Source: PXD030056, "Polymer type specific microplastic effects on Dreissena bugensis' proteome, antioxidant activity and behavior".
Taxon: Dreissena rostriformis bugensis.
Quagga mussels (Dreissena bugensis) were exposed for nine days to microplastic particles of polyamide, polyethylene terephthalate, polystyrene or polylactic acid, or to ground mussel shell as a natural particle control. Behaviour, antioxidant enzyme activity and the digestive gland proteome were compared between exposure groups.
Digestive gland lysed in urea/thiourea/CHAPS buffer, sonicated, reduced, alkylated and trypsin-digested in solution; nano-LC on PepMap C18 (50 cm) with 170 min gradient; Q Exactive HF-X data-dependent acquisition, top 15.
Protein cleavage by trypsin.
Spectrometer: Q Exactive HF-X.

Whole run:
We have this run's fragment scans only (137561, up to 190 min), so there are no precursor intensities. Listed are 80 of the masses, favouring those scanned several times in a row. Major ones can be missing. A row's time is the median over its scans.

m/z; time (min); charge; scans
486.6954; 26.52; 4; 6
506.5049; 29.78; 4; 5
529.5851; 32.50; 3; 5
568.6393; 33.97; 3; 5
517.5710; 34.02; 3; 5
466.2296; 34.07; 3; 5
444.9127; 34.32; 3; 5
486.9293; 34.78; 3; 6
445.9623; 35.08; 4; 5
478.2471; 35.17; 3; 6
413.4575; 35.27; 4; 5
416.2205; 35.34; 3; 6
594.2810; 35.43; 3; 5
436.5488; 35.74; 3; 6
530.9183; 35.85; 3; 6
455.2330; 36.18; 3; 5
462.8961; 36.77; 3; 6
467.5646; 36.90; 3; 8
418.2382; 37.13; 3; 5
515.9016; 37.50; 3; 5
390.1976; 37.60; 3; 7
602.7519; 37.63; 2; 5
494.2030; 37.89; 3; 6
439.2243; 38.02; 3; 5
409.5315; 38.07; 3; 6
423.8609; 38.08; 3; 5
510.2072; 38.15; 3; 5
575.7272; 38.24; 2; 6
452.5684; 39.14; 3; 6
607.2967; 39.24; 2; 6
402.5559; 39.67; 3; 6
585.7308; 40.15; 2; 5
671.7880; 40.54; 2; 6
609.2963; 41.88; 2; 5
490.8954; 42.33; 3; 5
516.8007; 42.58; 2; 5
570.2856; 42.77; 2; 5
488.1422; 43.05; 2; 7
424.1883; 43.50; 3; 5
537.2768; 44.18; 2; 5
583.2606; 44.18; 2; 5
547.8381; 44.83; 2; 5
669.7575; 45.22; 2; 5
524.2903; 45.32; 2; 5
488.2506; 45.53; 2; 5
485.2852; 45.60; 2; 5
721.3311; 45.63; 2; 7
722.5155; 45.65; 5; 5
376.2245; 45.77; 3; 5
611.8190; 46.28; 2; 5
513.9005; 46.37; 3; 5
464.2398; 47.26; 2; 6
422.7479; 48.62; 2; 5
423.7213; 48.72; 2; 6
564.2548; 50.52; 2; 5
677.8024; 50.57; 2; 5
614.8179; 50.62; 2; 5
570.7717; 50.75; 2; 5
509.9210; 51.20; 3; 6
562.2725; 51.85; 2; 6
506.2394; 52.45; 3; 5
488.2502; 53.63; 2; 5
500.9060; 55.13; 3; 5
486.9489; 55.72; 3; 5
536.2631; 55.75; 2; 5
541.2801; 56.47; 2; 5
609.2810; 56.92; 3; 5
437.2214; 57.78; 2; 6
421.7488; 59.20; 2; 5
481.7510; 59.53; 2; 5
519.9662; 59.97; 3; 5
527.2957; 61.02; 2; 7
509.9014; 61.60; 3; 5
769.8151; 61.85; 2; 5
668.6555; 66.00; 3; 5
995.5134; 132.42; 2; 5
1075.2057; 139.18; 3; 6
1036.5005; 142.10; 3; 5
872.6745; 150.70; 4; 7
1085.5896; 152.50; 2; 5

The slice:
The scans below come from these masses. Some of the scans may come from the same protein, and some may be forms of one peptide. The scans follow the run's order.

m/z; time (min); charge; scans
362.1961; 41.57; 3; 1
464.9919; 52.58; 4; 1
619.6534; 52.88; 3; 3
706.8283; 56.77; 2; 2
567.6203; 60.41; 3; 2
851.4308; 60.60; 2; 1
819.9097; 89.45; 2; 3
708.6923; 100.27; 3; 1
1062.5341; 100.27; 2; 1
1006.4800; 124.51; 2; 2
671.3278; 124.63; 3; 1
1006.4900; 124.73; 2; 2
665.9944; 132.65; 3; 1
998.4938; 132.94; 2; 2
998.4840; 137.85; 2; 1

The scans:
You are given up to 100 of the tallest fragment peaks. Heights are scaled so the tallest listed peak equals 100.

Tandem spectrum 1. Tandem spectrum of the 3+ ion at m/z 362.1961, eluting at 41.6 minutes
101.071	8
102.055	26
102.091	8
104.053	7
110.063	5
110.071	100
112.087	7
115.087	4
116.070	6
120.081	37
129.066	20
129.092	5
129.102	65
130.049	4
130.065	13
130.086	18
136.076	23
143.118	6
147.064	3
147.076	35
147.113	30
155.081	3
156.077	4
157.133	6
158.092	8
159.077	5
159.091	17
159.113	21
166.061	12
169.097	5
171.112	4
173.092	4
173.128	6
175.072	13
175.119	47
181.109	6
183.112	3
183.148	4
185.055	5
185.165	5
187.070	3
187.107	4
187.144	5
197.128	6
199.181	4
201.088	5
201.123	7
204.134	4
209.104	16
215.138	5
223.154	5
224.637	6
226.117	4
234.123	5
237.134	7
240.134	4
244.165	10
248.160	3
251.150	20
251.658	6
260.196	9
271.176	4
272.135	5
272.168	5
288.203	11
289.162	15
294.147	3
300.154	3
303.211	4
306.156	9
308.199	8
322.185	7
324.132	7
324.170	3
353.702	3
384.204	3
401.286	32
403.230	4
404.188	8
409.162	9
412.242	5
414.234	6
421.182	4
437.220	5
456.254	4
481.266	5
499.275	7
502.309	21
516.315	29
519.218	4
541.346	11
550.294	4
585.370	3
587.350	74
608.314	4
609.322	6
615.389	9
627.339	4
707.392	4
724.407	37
Labelled peaks: 110.071 is imm. H; 112.087 is imm. R-NH3; 147.076 is a2; 158.092 is y1-NH3; 175.072 is b2; 175.119 is y1; 271.176 is y2-NH3; 288.203 is y2; 300.154 is internal ADL; 324.132 is internal HAD; 353.702 is y6-H2O^2+; 401.286 is y3; 412.242 is y7^2+; 499.275 is y9^2+; 516.315 is y4; 587.350 is y5; 724.407 is y6
Proposed sequence: SSSVHADLIR (99%)
Source protein: Paramyosin (DPMN_112278, A0A9D4QQI0, Dreissena polymorpha)

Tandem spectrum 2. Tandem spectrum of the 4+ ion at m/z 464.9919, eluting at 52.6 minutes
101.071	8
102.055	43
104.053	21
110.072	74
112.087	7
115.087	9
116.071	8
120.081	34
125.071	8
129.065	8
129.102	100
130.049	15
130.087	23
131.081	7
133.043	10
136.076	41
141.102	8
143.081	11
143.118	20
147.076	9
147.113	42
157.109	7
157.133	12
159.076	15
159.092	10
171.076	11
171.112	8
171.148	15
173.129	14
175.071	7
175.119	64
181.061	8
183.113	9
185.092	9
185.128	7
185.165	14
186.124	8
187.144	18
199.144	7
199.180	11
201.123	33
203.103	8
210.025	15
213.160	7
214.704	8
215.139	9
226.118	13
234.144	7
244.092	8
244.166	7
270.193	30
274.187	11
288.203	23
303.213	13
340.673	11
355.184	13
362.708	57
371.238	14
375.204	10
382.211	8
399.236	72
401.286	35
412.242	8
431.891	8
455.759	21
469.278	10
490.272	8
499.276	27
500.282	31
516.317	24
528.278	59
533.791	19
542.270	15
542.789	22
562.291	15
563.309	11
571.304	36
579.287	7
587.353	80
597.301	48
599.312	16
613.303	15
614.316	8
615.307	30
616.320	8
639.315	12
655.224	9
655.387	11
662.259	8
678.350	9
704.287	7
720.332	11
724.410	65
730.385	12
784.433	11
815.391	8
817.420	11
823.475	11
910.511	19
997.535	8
Relative to scan 1, this peptide measures about 772.37 Da heavier. Recurring here: that scan's y1, y2, y3, y4, y5, y6, y7^2+ and y9^2+.
Labelled peaks: 102.055 is imm. E; 110.072 is imm. H; 112.087 is imm. R-NH3; 131.081 is internal TG-CO; 147.076 is internal SS-CO; 157.109 is y1-H2O; 159.076 is internal TG; 175.071 is internal SS; 175.119 is y1; 270.193 is b2; 288.203 is y2; 362.708 is y6^2+; 371.238 is a3; 382.211 is b3-NH3; 399.236 is b3; 401.286 is y3; 412.242 is y7^2+; 455.759 is y8^2+; 490.272 is y9-H2O^2+; 499.276 is y9^2+; 500.282 is a4; 516.317 is y4; 528.278 is b4; 533.791 is y10-H2O^2+; 542.789 is y10^2+; 562.291 is y11-H2O^2+; 571.304 is y11^2+; 587.353 is y5; 597.301 is b5-H2O; 615.307 is b5; 720.332 is b14-NH3^2+; 724.410 is y6; 823.475 is y7; 910.511 is y8; 997.535 is y9
Proposed sequence: RLEESTGSSSVHADLIR (99%)
Source protein: Paramyosin (DPMN_112278, A0A9D4QQI0, Dreissena polymorpha)

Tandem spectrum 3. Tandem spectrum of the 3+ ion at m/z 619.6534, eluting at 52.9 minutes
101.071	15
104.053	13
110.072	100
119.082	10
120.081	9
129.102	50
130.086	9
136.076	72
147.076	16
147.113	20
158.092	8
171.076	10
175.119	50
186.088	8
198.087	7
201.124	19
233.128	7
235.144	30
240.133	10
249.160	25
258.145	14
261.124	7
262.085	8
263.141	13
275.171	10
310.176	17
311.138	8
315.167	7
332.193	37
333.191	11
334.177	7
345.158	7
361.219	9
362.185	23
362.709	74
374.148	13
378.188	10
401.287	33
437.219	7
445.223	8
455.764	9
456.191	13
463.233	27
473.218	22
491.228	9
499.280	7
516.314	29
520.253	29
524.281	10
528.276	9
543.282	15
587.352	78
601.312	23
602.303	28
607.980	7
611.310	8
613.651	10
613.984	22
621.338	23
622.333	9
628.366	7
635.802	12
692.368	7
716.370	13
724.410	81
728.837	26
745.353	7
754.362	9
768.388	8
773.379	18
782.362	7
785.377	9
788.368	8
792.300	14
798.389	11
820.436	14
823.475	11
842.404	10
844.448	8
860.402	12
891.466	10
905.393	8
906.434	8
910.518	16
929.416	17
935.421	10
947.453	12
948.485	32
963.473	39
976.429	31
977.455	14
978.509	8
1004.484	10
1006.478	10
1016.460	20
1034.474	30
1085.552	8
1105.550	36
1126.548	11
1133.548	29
Same neutral mass as scan 2, at another charge and at about the same time. The peaks in common include that scan's y4, y5, y6, y6^2+, y7, y8, y8^2+ and y9^2+.
Labelled peaks: 110.072 is imm. H; 158.092 is y1-NH3; 175.119 is y1; 362.709 is y6^2+; 378.188 is b7-H2O^2+; 401.287 is y3; 455.764 is y8^2+; 499.280 is y9^2+; 516.314 is y4; 528.276 is b4; 587.352 is y5; 613.651 is precursor-H2O^3+; 613.984 is precursor-NH3^3+; 635.802 is b12^2+; 716.370 is b6; 724.410 is y6; 728.837 is b14^2+; 773.379 is b7; 785.377 is b15^2+; 823.475 is y7; 842.404 is b8-H2O; 860.402 is b8; 910.518 is y8; 929.416 is b9-H2O; 947.453 is b9; 1006.478 is a10; 1016.460 is b10-H2O; 1034.474 is b10; 1105.550 is a11; 1133.548 is b11
Proposed sequence: RLEESTGSSSVHADLIR (99%)
Source protein: Paramyosin (DPMN_112278, A0A9D4QQI0, Dreissena polymorpha)

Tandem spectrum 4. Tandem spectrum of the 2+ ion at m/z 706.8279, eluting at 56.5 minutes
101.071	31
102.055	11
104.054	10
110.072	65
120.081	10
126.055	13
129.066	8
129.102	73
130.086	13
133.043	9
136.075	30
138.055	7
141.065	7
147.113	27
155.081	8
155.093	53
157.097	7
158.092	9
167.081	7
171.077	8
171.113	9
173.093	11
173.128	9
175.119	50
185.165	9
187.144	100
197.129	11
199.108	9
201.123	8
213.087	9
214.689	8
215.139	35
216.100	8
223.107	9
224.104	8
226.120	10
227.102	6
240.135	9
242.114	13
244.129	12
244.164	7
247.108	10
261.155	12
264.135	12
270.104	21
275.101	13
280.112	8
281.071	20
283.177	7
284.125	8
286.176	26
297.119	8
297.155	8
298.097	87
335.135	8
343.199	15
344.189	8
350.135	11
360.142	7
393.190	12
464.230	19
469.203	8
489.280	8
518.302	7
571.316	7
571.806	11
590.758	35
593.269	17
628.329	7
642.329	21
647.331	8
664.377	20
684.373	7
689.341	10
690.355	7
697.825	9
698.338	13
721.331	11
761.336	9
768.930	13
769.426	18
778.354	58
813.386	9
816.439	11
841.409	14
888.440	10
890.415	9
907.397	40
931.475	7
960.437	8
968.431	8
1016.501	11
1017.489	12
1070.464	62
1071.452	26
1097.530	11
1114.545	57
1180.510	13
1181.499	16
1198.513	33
Labelled peaks: 101.071 is imm. Q; 102.055 is imm. E; 104.054 is imm. M; 136.075 is imm. Y; 158.092 is y1-NH3; 175.119 is y1; 187.144 is a2; 197.129 is b2-H2O; 215.139 is b2; 343.199 is b3; 350.135 is internal YEG; 393.190 is y3; 464.230 is y4; 590.758 is y10-H2O^2+; 593.269 is y5; 697.825 is precursor-H2O^2+; 721.331 is y6; 778.354 is y7; 907.397 is y8; 1070.464 is y9; 1180.510 is y10-H2O; 1181.499 is y10-NH3; 1198.513 is y10
Proposed sequence: TIQYEGQEASMR (99%)
Source protein: Paramyosin (DPMN_112278, A0A9D4QQI0, Dreissena polymorpha)

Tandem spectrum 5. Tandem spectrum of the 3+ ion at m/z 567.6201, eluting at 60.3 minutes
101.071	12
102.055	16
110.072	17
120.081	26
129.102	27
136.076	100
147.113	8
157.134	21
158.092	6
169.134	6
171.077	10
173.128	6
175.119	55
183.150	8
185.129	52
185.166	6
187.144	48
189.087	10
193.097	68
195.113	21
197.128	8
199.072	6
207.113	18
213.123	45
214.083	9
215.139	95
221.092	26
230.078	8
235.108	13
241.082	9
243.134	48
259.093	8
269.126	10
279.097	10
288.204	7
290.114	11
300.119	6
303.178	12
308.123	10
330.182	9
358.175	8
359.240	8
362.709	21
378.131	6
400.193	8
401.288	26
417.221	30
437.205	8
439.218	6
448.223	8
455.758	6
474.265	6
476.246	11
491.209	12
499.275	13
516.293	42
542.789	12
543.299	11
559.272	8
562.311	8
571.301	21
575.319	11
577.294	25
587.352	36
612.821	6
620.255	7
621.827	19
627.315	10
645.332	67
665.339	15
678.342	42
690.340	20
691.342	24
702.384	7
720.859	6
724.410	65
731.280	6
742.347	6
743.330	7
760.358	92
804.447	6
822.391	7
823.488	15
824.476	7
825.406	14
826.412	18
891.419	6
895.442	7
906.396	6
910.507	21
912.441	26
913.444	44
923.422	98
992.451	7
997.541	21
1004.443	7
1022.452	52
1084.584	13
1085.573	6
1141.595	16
Compared with scan 3, this peptide measures about 156.10 Da lighter. The peaks in common include scan 3's y3, y5, y6, y6^2+, y7, y8, y8^2+ and y9^2+.
Labelled peaks: 102.055 is imm. E; 110.072 is imm. H; 158.092 is y1-NH3; 175.119 is y1; 215.139 is a2; 243.134 is b2; 288.204 is y2; 362.709 is y6^2+; 401.288 is y3; 455.758 is y8^2+; 499.275 is y9^2+; 542.789 is y10^2+; 571.301 is y11^2+; 587.352 is y5; 612.821 is y12-H2O^2+; 621.827 is y12^2+; 665.339 is y13^2+; 720.859 is y14-H2O^2+; 724.410 is y6; 823.488 is y7; 910.507 is y8; 997.541 is y9; 1084.584 is y10; 1141.595 is y11
Proposed sequence: LEESTGSSSVHADLIR (99%)
Source protein: Paramyosin (DPMN_112278, A0A9D4QQI0, Dreissena polymorpha)
Probable second peptide in the scan: GYSFTTTAER (2+), giving 221.092 is b2; 308.123 is b3; 476.246 is y4; 577.294 is y5; 678.342 is y6; 825.406 is y7; 912.441 is y8

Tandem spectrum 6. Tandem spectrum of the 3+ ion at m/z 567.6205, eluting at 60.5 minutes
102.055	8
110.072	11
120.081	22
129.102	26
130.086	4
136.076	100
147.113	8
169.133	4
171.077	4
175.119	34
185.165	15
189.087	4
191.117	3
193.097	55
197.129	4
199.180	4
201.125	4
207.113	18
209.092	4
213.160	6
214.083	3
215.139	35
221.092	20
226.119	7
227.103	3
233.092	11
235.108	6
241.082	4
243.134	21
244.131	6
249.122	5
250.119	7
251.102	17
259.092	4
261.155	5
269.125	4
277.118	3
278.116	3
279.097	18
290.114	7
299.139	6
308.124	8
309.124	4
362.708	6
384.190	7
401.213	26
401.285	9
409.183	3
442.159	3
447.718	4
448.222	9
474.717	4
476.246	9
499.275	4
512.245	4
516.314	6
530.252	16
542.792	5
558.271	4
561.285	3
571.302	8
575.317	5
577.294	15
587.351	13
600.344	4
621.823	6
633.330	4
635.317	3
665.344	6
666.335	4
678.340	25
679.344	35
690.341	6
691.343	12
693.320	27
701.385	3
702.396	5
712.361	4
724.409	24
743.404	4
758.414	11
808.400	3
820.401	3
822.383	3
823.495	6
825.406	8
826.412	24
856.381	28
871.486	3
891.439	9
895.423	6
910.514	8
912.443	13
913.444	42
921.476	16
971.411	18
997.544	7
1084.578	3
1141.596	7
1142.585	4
The same precursor as scan 5 and at about the same time. The peaks in common include that scan's y9, y9^2+, y10, y10^2+, y11, y11^2+, y12^2+ and y13^2+.
Labelled peaks: 102.055 is imm. E; 110.072 is imm. H; 175.119 is y1; 215.139 is a2; 243.134 is b2; 362.708 is y6^2+; 401.285 is y3; 499.275 is y9^2+; 516.314 is y4; 542.792 is y10^2+; 571.302 is y11^2+; 587.351 is y5; 621.823 is y12^2+; 665.344 is y13^2+; 724.409 is y6; 910.514 is y8; 997.544 is y9; 1084.578 is y10; 1141.596 is y11
Proposed sequence: LEESTGSSSVHADLIR (99%)
Source protein: Paramyosin (DPMN_112278, A0A9D4QQI0, Dreissena polymorpha)
Probable second peptide in the scan: GYSFTTTAER (2+), giving 221.092 is b2; 308.124 is b3; 476.246 is y4; 577.294 is y5; 678.340 is y6; 825.406 is y7; 912.443 is y8

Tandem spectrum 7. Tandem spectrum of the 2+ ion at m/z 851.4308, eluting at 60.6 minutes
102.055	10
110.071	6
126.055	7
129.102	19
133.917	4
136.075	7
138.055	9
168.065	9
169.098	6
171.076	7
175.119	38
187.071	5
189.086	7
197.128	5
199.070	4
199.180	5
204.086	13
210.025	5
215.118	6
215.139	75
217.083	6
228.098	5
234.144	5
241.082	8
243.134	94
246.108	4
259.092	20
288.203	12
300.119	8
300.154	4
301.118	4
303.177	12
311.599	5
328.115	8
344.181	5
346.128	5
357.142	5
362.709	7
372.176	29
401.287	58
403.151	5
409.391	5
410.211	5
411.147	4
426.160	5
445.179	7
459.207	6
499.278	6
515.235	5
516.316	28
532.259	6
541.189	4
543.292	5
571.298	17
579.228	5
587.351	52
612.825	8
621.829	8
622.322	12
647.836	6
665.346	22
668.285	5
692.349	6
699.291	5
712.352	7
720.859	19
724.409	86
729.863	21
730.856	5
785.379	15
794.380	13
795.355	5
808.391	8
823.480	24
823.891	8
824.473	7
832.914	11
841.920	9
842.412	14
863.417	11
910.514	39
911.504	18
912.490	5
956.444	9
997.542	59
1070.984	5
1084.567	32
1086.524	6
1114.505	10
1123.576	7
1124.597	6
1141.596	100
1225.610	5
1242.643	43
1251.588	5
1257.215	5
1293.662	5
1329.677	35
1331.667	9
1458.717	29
Labelled peaks: 102.055 is imm. E; 110.071 is imm. H; 171.076 is internal ST-H2O; 175.119 is y1; 187.071 is internal AD; 189.086 is internal ST; 199.070 is internal ES-H2O; 215.139 is a2; 217.083 is internal ES; 228.098 is internal STG-H2O; 241.082 is internal EE-H2O; 243.134 is b2; 246.108 is internal STG; 259.092 is internal EE; 288.203 is y2; 300.154 is internal ADL; 344.181 is a3; 372.176 is b3; 401.287 is y3; 459.207 is b4; 499.278 is y9^2+; 516.316 is y4; 571.298 is y11^2+; 587.351 is y5; 612.825 is y12-H2O^2+; 621.829 is y12^2+; 665.346 is y13^2+; 720.859 is y14-H2O^2+; 724.409 is y6; 729.863 is y14^2+; 785.379 is y15-H2O^2+; 794.380 is y15^2+; 823.480 is y7; 841.920 is precursor-H2O^2+; 842.412 is precursor-NH3^2+; 910.514 is y8; 997.542 is y9; 1084.567 is y10; 1114.505 is b11; 1123.576 is y11-H2O; 1141.596 is y11; 1225.610 is y12-NH3; 1242.643 is y12; 1329.677 is y13; 1458.717 is y14
Proposed sequence: LEESTGSSSVHADLIR selected as M+1 (99%)
Source protein: Paramyosin (DPMN_112278, A0A9D4QQI0, Dreissena polymorpha)

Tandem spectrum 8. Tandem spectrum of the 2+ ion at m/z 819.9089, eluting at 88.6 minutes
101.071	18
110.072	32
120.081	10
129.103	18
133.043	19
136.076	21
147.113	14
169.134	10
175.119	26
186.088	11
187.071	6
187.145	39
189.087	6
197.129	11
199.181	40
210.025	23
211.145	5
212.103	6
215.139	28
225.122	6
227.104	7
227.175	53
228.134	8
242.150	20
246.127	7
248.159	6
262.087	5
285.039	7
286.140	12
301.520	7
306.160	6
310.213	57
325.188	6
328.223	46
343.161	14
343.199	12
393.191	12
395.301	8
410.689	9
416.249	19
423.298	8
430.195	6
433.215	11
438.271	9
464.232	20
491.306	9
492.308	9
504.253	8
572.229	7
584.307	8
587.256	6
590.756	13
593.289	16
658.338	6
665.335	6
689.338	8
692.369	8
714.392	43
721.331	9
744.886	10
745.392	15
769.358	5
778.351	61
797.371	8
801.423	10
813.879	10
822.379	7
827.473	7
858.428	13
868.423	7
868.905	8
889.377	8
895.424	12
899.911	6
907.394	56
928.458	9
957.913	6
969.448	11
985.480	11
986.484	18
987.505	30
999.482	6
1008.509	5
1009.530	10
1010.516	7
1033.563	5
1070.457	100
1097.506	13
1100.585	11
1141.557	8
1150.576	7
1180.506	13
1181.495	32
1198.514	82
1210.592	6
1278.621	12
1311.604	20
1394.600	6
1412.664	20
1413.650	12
Against scan 4, this peptide measures about 226.16 Da heavier. Shared peaks include that scan's y1, y3, y4, y6, y7, y8, y9 and y10.
Labelled peaks: 101.071 is imm. Q; 136.076 is imm. Y; 175.119 is y1; 186.088 is internal GQ; 187.071 is internal EG; 187.145 is internal LT-CO; 197.129 is internal LT-H2O; 199.181 is a2; 215.139 is internal LT; 227.175 is b2; 242.150 is internal IQ; 306.160 is y2; 310.213 is b3-H2O; 325.188 is internal TIQ-H2O; 328.223 is b3; 343.199 is internal TIQ; 393.191 is y3; 423.298 is b4-H2O; 464.232 is y4; 590.756 is y10-H2O^2+; 721.331 is y6; 778.351 is y7; 889.377 is y8-H2O; 907.394 is y8; 1070.457 is y9; 1180.506 is y10-H2O; 1181.495 is y10-NH3; 1198.514 is y10; 1311.604 is y11
Proposed sequence: LLTIQYEGQEASMR (99%)
Source protein: Paramyosin (DPMN_112278, A0A9D4QQI0, Dreissena polymorpha)

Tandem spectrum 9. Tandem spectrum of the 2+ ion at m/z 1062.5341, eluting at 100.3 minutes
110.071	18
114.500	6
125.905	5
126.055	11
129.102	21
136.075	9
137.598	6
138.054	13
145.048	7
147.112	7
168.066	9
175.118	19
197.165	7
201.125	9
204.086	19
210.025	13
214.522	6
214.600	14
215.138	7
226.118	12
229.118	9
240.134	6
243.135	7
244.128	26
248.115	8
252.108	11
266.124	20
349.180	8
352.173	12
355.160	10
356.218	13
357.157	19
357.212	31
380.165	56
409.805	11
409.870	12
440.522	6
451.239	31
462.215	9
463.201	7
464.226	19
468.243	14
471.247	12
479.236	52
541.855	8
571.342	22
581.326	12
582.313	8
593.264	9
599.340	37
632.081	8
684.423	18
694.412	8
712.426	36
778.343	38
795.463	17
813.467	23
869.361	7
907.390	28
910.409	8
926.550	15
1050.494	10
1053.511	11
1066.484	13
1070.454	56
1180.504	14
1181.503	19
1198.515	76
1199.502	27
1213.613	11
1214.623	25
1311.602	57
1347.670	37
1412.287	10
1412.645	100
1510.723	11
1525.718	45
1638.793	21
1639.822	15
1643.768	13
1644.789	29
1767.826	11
Compared with scan 8, this peptide measures about 485.25 Da heavier. Recurring here: scan 8's y1, y4, y7, y8, y9, y10 and y11. Shifted by that mass: scan 8's b2 to 712.426 (b6 here), b3 to 813.467 (b7 here).
Labelled peaks: 136.075 is imm. Y; 175.118 is y1; 215.138 is internal LT; 226.118 is b2-H2O; 229.118 is internal DI; 243.135 is internal IE; 244.128 is b2; 356.218 is internal IEL; 357.212 is b3; 464.226 is y4; 468.243 is b4-H2O; 571.342 is a5; 581.326 is b5-H2O; 582.313 is b5-NH3; 593.264 is y5; 599.340 is b5; 684.423 is a6; 694.412 is b6-H2O; 712.426 is b6; 778.343 is y7; 795.463 is b7-H2O; 813.467 is b7; 907.390 is y8; 926.550 is b8; 1053.511 is precursor-H2O^2+; 1070.454 is y9; 1180.504 is y10-H2O; 1181.503 is y10-NH3; 1198.515 is y10; 1311.602 is y11; 1412.645 is y12; 1525.718 is y13; 1638.793 is y14; 1767.826 is y15
Proposed sequence: KDIELLTIQYEGQEASMR (99%)
Source protein: Paramyosin (DPMN_112278, A0A9D4QQI0, Dreissena polymorpha)

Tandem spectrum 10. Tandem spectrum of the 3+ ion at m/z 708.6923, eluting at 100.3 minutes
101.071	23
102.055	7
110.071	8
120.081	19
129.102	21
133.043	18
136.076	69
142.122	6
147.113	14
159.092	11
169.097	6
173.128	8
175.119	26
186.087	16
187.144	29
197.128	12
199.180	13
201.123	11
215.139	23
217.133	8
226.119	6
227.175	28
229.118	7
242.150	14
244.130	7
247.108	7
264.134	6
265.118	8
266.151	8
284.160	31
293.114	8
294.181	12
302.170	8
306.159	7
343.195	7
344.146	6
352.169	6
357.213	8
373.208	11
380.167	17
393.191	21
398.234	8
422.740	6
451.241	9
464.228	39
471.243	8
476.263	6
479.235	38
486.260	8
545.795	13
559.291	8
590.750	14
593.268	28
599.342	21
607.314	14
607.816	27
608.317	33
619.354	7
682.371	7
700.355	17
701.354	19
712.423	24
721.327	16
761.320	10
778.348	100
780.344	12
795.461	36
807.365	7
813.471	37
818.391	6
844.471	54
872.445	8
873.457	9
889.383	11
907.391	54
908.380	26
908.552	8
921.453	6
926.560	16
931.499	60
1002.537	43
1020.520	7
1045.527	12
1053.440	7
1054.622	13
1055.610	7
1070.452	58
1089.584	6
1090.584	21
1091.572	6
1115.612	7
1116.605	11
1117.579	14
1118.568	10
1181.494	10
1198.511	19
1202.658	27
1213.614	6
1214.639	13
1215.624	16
Same neutral mass as scan 9, in a different charge state and at about the same time. The peaks in common include scan 9's b8, y1, y4, y5, y7, y8, y9 and y10.
Labelled peaks: 101.071 is imm. Q; 102.055 is imm. E; 136.076 is imm. Y; 175.119 is y1; 226.119 is b2-H2O; 244.130 is b2; 306.159 is y2; 343.195 is internal TIQ; 352.169 is y6-H2O^2+; 357.213 is b3; 393.191 is y3; 398.234 is b7-H2O^2+; 464.228 is y4; 471.243 is internal DIEL; 486.260 is b4; 590.750 is y10-H2O^2+; 593.268 is y5; 599.342 is b5; 712.423 is b6; 721.327 is y6; 761.320 is y7-NH3; 778.348 is y7; 795.461 is b7-H2O; 813.471 is b7; 889.383 is y8-H2O; 907.391 is y8; 908.552 is b8-H2O; 926.560 is b8; 1053.440 is y9-NH3; 1054.622 is b9; 1070.452 is y9; 1181.494 is y10-NH3; 1198.511 is y10
Proposed sequence: KDIELLTIQYEGQEASMR (99%)
Source protein: Paramyosin (DPMN_112278, A0A9D4QQI0, Dreissena polymorpha)
Probable second peptide in the scan: ITSLASPQMILSR (2+), giving 215.139 is b2; 302.170 is b3; 844.471 is y7; 931.499 is y8; 1002.537 is y9; 1202.658 is y11

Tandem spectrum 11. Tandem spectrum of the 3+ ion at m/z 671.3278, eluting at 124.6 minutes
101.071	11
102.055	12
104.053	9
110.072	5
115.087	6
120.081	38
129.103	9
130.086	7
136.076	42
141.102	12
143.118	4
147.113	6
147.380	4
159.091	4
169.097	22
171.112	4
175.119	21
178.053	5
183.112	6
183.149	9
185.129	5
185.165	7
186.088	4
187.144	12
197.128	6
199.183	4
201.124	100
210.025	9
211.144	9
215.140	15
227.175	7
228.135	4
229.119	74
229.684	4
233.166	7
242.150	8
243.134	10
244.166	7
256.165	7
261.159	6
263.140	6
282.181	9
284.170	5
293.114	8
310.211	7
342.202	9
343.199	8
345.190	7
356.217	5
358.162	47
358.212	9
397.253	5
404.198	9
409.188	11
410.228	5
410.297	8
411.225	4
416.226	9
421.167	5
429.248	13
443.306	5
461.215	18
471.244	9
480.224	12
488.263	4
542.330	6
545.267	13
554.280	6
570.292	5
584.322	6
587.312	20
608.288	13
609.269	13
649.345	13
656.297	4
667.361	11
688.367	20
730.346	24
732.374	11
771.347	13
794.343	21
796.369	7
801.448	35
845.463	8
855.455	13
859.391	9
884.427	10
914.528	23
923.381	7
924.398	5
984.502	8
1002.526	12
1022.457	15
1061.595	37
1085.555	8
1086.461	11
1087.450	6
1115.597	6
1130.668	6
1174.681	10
Labelled peaks: 101.071 is imm. Q; 102.055 is imm. E; 104.053 is imm. M; 136.076 is imm. Y; 175.119 is y1; 201.124 is a2; 229.119 is b2; 343.199 is internal TIQ; 345.190 is y3-CH4SO; 356.217 is internal IEL; 358.162 is b3; 409.188 is y3; 416.226 is y4-CH4SO; 471.244 is b4; 480.224 is y4; 545.267 is y5-CH4SO; 584.322 is b5; 609.269 is y5; 667.361 is b6-H2O; 730.346 is y7-CH4SO; 794.343 is y7; 859.391 is y8-CH4SO; 923.381 is y8; 1022.457 is y9-CH4SO; 1086.461 is y9
Proposed sequence: DIELLTIQYEGQEASM[Oxidation]R (99%)
Source protein: Paramyosin (DPMN_112278, A0A9D4QQI0, Dreissena polymorpha)
Probable second peptide in the scan: DLEVLYFGPC[Carbamidomethyl]K (2+), giving 147.113 is y1; 404.198 is y3; 461.215 is y4; 608.288 is y5; 771.347 is y6

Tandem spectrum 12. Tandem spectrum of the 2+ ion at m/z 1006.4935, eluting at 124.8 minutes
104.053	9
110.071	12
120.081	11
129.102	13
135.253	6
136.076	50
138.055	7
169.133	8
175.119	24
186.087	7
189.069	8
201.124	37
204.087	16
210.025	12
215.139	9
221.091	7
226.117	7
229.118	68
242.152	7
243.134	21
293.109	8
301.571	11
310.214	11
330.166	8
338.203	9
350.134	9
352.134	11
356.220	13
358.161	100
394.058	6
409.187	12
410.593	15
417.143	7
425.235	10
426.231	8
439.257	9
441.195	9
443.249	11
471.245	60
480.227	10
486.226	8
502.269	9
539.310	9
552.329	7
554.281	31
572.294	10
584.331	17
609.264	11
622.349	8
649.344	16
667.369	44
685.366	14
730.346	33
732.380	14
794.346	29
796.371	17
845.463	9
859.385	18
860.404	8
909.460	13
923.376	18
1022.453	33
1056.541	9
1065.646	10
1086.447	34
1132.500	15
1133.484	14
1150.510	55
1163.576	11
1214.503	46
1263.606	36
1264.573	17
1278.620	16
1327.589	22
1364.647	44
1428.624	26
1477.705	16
The same neutral mass as scan 11, in a different charge state and at about the same time. Recurring here: that scan's b5, y1, y3, y4, y5, y7, y8 and y9.
Labelled peaks: 104.053 is imm. M; 136.076 is imm. Y; 175.119 is y1; 186.087 is internal GQ; 201.124 is a2; 215.139 is internal LT; 229.118 is b2; 242.152 is internal IQ; 243.134 is internal IE; 330.166 is a3; 350.134 is internal YEG; 356.220 is internal IEL; 358.161 is b3; 409.187 is y3; 443.249 is a4; 471.245 is b4; 480.227 is y4; 584.331 is b5; 609.264 is y5; 667.369 is b6-H2O; 685.366 is b6; 730.346 is y7-CH4SO; 794.346 is y7; 859.385 is y8-CH4SO; 923.376 is y8; 1022.453 is y9-CH4SO; 1086.447 is y9; 1150.510 is y10-CH4SO; 1214.503 is y10; 1327.589 is y11; 1364.647 is y12-CH4SO; 1428.624 is y12
Proposed sequence: DIELLTIQYEGQEASM[Oxidation]R (90%)
Source protein: Paramyosin (DPMN_112278, A0A9D4QQI0, Dreissena polymorpha)

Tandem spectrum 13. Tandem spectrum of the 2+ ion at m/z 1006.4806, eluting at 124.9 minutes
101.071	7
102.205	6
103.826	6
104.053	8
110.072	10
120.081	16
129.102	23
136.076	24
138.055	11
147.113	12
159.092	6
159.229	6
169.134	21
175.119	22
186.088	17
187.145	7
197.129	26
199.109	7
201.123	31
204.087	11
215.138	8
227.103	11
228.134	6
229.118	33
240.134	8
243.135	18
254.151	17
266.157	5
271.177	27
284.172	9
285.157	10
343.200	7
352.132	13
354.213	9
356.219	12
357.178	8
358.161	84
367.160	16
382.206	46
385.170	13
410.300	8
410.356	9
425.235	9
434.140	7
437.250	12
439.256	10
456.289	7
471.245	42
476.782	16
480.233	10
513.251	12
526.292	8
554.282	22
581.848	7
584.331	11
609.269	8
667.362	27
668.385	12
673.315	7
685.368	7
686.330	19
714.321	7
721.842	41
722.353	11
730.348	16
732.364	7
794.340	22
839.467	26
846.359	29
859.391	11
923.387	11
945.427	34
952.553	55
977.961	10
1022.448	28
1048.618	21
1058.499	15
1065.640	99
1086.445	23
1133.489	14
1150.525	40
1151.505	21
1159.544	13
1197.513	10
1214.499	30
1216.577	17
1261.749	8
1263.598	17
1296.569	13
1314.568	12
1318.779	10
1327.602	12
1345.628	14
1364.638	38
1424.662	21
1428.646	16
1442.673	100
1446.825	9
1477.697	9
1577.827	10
Same neutral mass as scan 11, at another charge and at about the same time. Shared peaks include scan 11's b4, b5, y1, y4, y5, y7, y8 and y9.
Labelled peaks: 101.071 is imm. Q; 104.053 is imm. M; 136.076 is imm. Y; 175.119 is y1; 201.123 is a2; 229.118 is b2; 343.200 is internal TIQ; 356.219 is internal IEL; 358.161 is b3; 471.245 is b4; 480.233 is y4; 584.331 is b5; 609.269 is y5; 667.362 is b6-H2O; 685.368 is b6; 730.348 is y7-CH4SO; 794.340 is y7; 859.391 is y8-CH4SO; 923.387 is y8; 1022.448 is y9-CH4SO; 1086.445 is y9; 1214.499 is y10; 1263.598 is y11-CH4SO; 1327.602 is y11; 1364.638 is y12-CH4SO; 1428.646 is y12
Proposed sequence: DIELLTIQYEGQEASM[Oxidation]R (99%)
Source protein: Paramyosin (DPMN_112278, A0A9D4QQI0, Dreissena polymorpha)
Probable second peptide in the scan: KANLQIGNILPVGQMPEGTIVC[Carbamidomethyl]C[Carbamidomethyl]LEHK (3+), giving 147.113 is y1; 284.172 is y2; 686.330 is y5; 846.359 is y6; 945.427 is y7; 952.553 is b9; 1065.640 is b10; 1216.577 is y10; 1318.779 is b13; 1345.628 is y11; 1442.673 is y12

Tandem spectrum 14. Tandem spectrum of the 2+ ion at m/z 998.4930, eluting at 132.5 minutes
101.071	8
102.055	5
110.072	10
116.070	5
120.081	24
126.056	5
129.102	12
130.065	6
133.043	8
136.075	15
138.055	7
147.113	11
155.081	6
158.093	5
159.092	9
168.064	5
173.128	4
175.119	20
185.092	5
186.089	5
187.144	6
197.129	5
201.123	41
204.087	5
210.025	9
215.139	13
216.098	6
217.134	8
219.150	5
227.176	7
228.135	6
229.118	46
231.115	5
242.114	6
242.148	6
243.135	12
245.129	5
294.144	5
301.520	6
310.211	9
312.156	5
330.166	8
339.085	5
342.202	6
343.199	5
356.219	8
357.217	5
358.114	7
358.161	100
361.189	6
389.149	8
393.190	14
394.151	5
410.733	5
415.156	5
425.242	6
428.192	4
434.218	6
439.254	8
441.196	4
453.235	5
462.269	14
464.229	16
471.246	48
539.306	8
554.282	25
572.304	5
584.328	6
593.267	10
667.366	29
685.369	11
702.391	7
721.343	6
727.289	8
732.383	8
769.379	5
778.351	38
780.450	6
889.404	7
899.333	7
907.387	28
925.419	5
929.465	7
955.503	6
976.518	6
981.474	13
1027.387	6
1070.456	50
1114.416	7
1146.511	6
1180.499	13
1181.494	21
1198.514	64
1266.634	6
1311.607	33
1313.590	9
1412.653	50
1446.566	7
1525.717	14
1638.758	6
Against scan 13, the neutral mass is about 15.98 Da lighter. Shared peaks include scan 13's b2, b3, b4, b5, b6 and y1. Moved by the same mass: that scan's y7 to 778.351, y9 to 1070.456, y10 to 1198.514, y11 to 1311.607, y12 to 1412.653.
Labelled peaks: 101.071 is imm. Q; 102.055 is imm. E; 136.075 is imm. Y; 158.093 is y1-NH3; 175.119 is y1; 187.144 is internal LT-CO; 197.129 is internal LT-H2O; 201.123 is a2; 215.139 is internal LT; 227.176 is internal LL; 229.118 is b2; 242.148 is internal IQ; 243.135 is internal IE; 330.166 is a3; 343.199 is internal TIQ; 356.219 is internal IEL; 358.161 is b3; 393.190 is y3; 453.235 is b4-H2O; 464.229 is y4; 471.246 is b4; 584.328 is b5; 593.267 is y5; 667.366 is b6-H2O; 685.369 is b6; 778.351 is y7; 780.450 is b7-H2O; 907.387 is y8; 1070.456 is y9; 1180.499 is y10-H2O; 1181.494 is y10-NH3; 1198.514 is y10; 1311.607 is y11; 1412.653 is y12; 1525.717 is y13
Proposed sequence: DIELLTIQYEGQEASMR (99%)
Source protein: Paramyosin (DPMN_112278, A0A9D4QQI0, Dreissena polymorpha)

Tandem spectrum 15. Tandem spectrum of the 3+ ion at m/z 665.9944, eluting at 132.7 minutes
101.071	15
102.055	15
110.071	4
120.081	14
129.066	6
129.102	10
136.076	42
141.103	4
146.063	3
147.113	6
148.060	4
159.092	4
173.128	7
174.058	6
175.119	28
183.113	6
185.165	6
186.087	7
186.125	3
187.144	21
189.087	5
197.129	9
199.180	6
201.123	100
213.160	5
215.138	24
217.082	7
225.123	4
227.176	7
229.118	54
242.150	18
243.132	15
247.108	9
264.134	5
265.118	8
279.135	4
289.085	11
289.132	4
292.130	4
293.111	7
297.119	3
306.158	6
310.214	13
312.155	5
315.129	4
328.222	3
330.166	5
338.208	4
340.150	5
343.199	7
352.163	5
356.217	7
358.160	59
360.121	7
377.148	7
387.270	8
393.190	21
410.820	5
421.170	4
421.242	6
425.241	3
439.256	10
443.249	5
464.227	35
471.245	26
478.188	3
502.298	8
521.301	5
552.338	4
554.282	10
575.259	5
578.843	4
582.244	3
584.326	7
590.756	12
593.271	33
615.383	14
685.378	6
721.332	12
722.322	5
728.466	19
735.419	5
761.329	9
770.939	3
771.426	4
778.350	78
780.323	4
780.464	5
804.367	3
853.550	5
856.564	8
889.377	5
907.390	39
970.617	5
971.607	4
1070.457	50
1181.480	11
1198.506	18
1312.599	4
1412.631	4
Same neutral mass as scan 14, in a different charge state and at about the same time. Shared peaks include that scan's y3, y4, y5, y7, y8, y9, y10 and y12.
Labelled peaks: 101.071 is imm. Q; 102.055 is imm. E; 136.076 is imm. Y; 175.119 is y1; 186.087 is internal GQ; 187.144 is internal LT-CO; 197.129 is internal LT-H2O; 199.180 is internal LL-CO; 201.123 is a2; 215.138 is internal LT; 225.123 is internal IE-H2O; 227.176 is internal LL; 229.118 is b2; 242.150 is internal IQ; 243.132 is internal IE; 264.134 is internal QY-CO; 265.118 is internal YE-CO; 289.132 is y2-NH3; 292.130 is internal QY; 293.111 is internal YE; 297.119 is internal EGQ-H2O; 306.158 is y2; 310.214 is internal LLT-H2O; 315.129 is internal EGQ; 328.222 is internal LLT; 330.166 is a3; 338.208 is internal IEL-H2O; 340.150 is b3-H2O; 343.199 is internal TIQ; 352.163 is y6-H2O^2+; 356.217 is internal IEL; 358.160 is b3; 393.190 is y3; 421.170 is internal QYE; 443.249 is a4; 464.227 is y4; 471.245 is b4; 575.259 is y5-H2O; 584.326 is b5; 590.756 is y10-H2O^2+; 593.271 is y5; 685.378 is b6; 721.332 is y6; 761.329 is y7-NH3; 778.350 is y7; 889.377 is y8-H2O; 907.390 is y8; 1070.457 is y9; 1181.480 is y10-NH3; 1198.506 is y10; 1412.631 is y12
Proposed sequence: DIELLTIQYEGQEASMR (99%)
Source protein: Paramyosin (DPMN_112278, A0A9D4QQI0, Dreissena polymorpha)

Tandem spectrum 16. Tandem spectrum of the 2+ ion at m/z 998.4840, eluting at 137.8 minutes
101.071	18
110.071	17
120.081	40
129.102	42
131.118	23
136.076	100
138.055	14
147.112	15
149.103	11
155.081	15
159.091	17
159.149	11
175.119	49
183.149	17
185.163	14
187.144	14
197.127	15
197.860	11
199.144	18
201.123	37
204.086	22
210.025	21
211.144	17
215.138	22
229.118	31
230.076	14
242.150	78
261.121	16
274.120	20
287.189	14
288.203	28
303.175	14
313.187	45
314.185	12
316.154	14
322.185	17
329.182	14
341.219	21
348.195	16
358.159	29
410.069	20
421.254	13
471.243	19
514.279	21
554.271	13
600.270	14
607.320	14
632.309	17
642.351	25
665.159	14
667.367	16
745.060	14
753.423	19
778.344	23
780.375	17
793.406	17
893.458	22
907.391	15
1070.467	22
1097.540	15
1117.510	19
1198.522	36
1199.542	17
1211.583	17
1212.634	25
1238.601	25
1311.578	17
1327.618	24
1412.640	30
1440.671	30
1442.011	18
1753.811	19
Same neutral mass as scan 15, at another charge, but 5 min later. Shared peaks include scan 15's b3, b4, y1, y7, y8, y9, y10 and y12.
Labelled peaks: 101.071 is imm. Q; 136.076 is imm. Y; 175.119 is y1; 201.123 is a2; 229.118 is b2; 358.159 is b3; 471.243 is b4; 667.367 is b6-H2O; 778.344 is y7; 907.391 is y8; 1070.467 is y9; 1198.522 is y10; 1412.640 is y12
Proposed sequence: DIELLTIQYEGQEASMR (99%)
Source protein: Paramyosin (DPMN_112278, A0A9D4QQI0, Dreissena polymorpha)

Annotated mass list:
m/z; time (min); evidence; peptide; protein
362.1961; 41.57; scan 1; SSSVHADLIR; Paramyosin (A0A9D4QQI0)
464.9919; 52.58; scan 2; RLEESTGSSSVHADLIR; Paramyosin (A0A9D4QQI0)
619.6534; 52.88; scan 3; RLEESTGSSSVHADLIR; Paramyosin (A0A9D4QQI0)
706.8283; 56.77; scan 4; TIQYEGQEASMR; Paramyosin (A0A9D4QQI0)
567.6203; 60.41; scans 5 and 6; LEESTGSSSVHADLIR; Paramyosin (A0A9D4QQI0)
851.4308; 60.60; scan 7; LEESTGSSSVHADLIR selected as M+1; Paramyosin (A0A9D4QQI0)
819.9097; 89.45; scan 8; LLTIQYEGQEASMR; Paramyosin (A0A9D4QQI0)
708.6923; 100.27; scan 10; KDIELLTIQYEGQEASMR; Paramyosin (A0A9D4QQI0)
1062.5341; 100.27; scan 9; KDIELLTIQYEGQEASMR; Paramyosin (A0A9D4QQI0)
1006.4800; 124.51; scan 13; DIELLTIQYEGQEASM[Oxidation]R; Paramyosin (A0A9D4QQI0)
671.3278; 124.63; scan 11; DIELLTIQYEGQEASM[Oxidation]R; Paramyosin (A0A9D4QQI0)
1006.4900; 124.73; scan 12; DIELLTIQYEGQEASM[Oxidation]R; Paramyosin (A0A9D4QQI0)
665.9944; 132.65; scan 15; DIELLTIQYEGQEASMR; Paramyosin (A0A9D4QQI0)
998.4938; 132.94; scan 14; DIELLTIQYEGQEASMR; Paramyosin (A0A9D4QQI0)
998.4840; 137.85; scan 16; DIELLTIQYEGQEASMR; Paramyosin (A0A9D4QQI0)

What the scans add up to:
- Scans 1, 2, 3, 4, 5, 6, 7, 8, 9, 10, 11, 12, 13, 14, 15 and 16: 7 peptides of Paramyosin (DPMN_112278, A0A9D4QQI0, Dreissena polymorpha). These scans cover residues 71-87 and 98-115 of its 868 residues.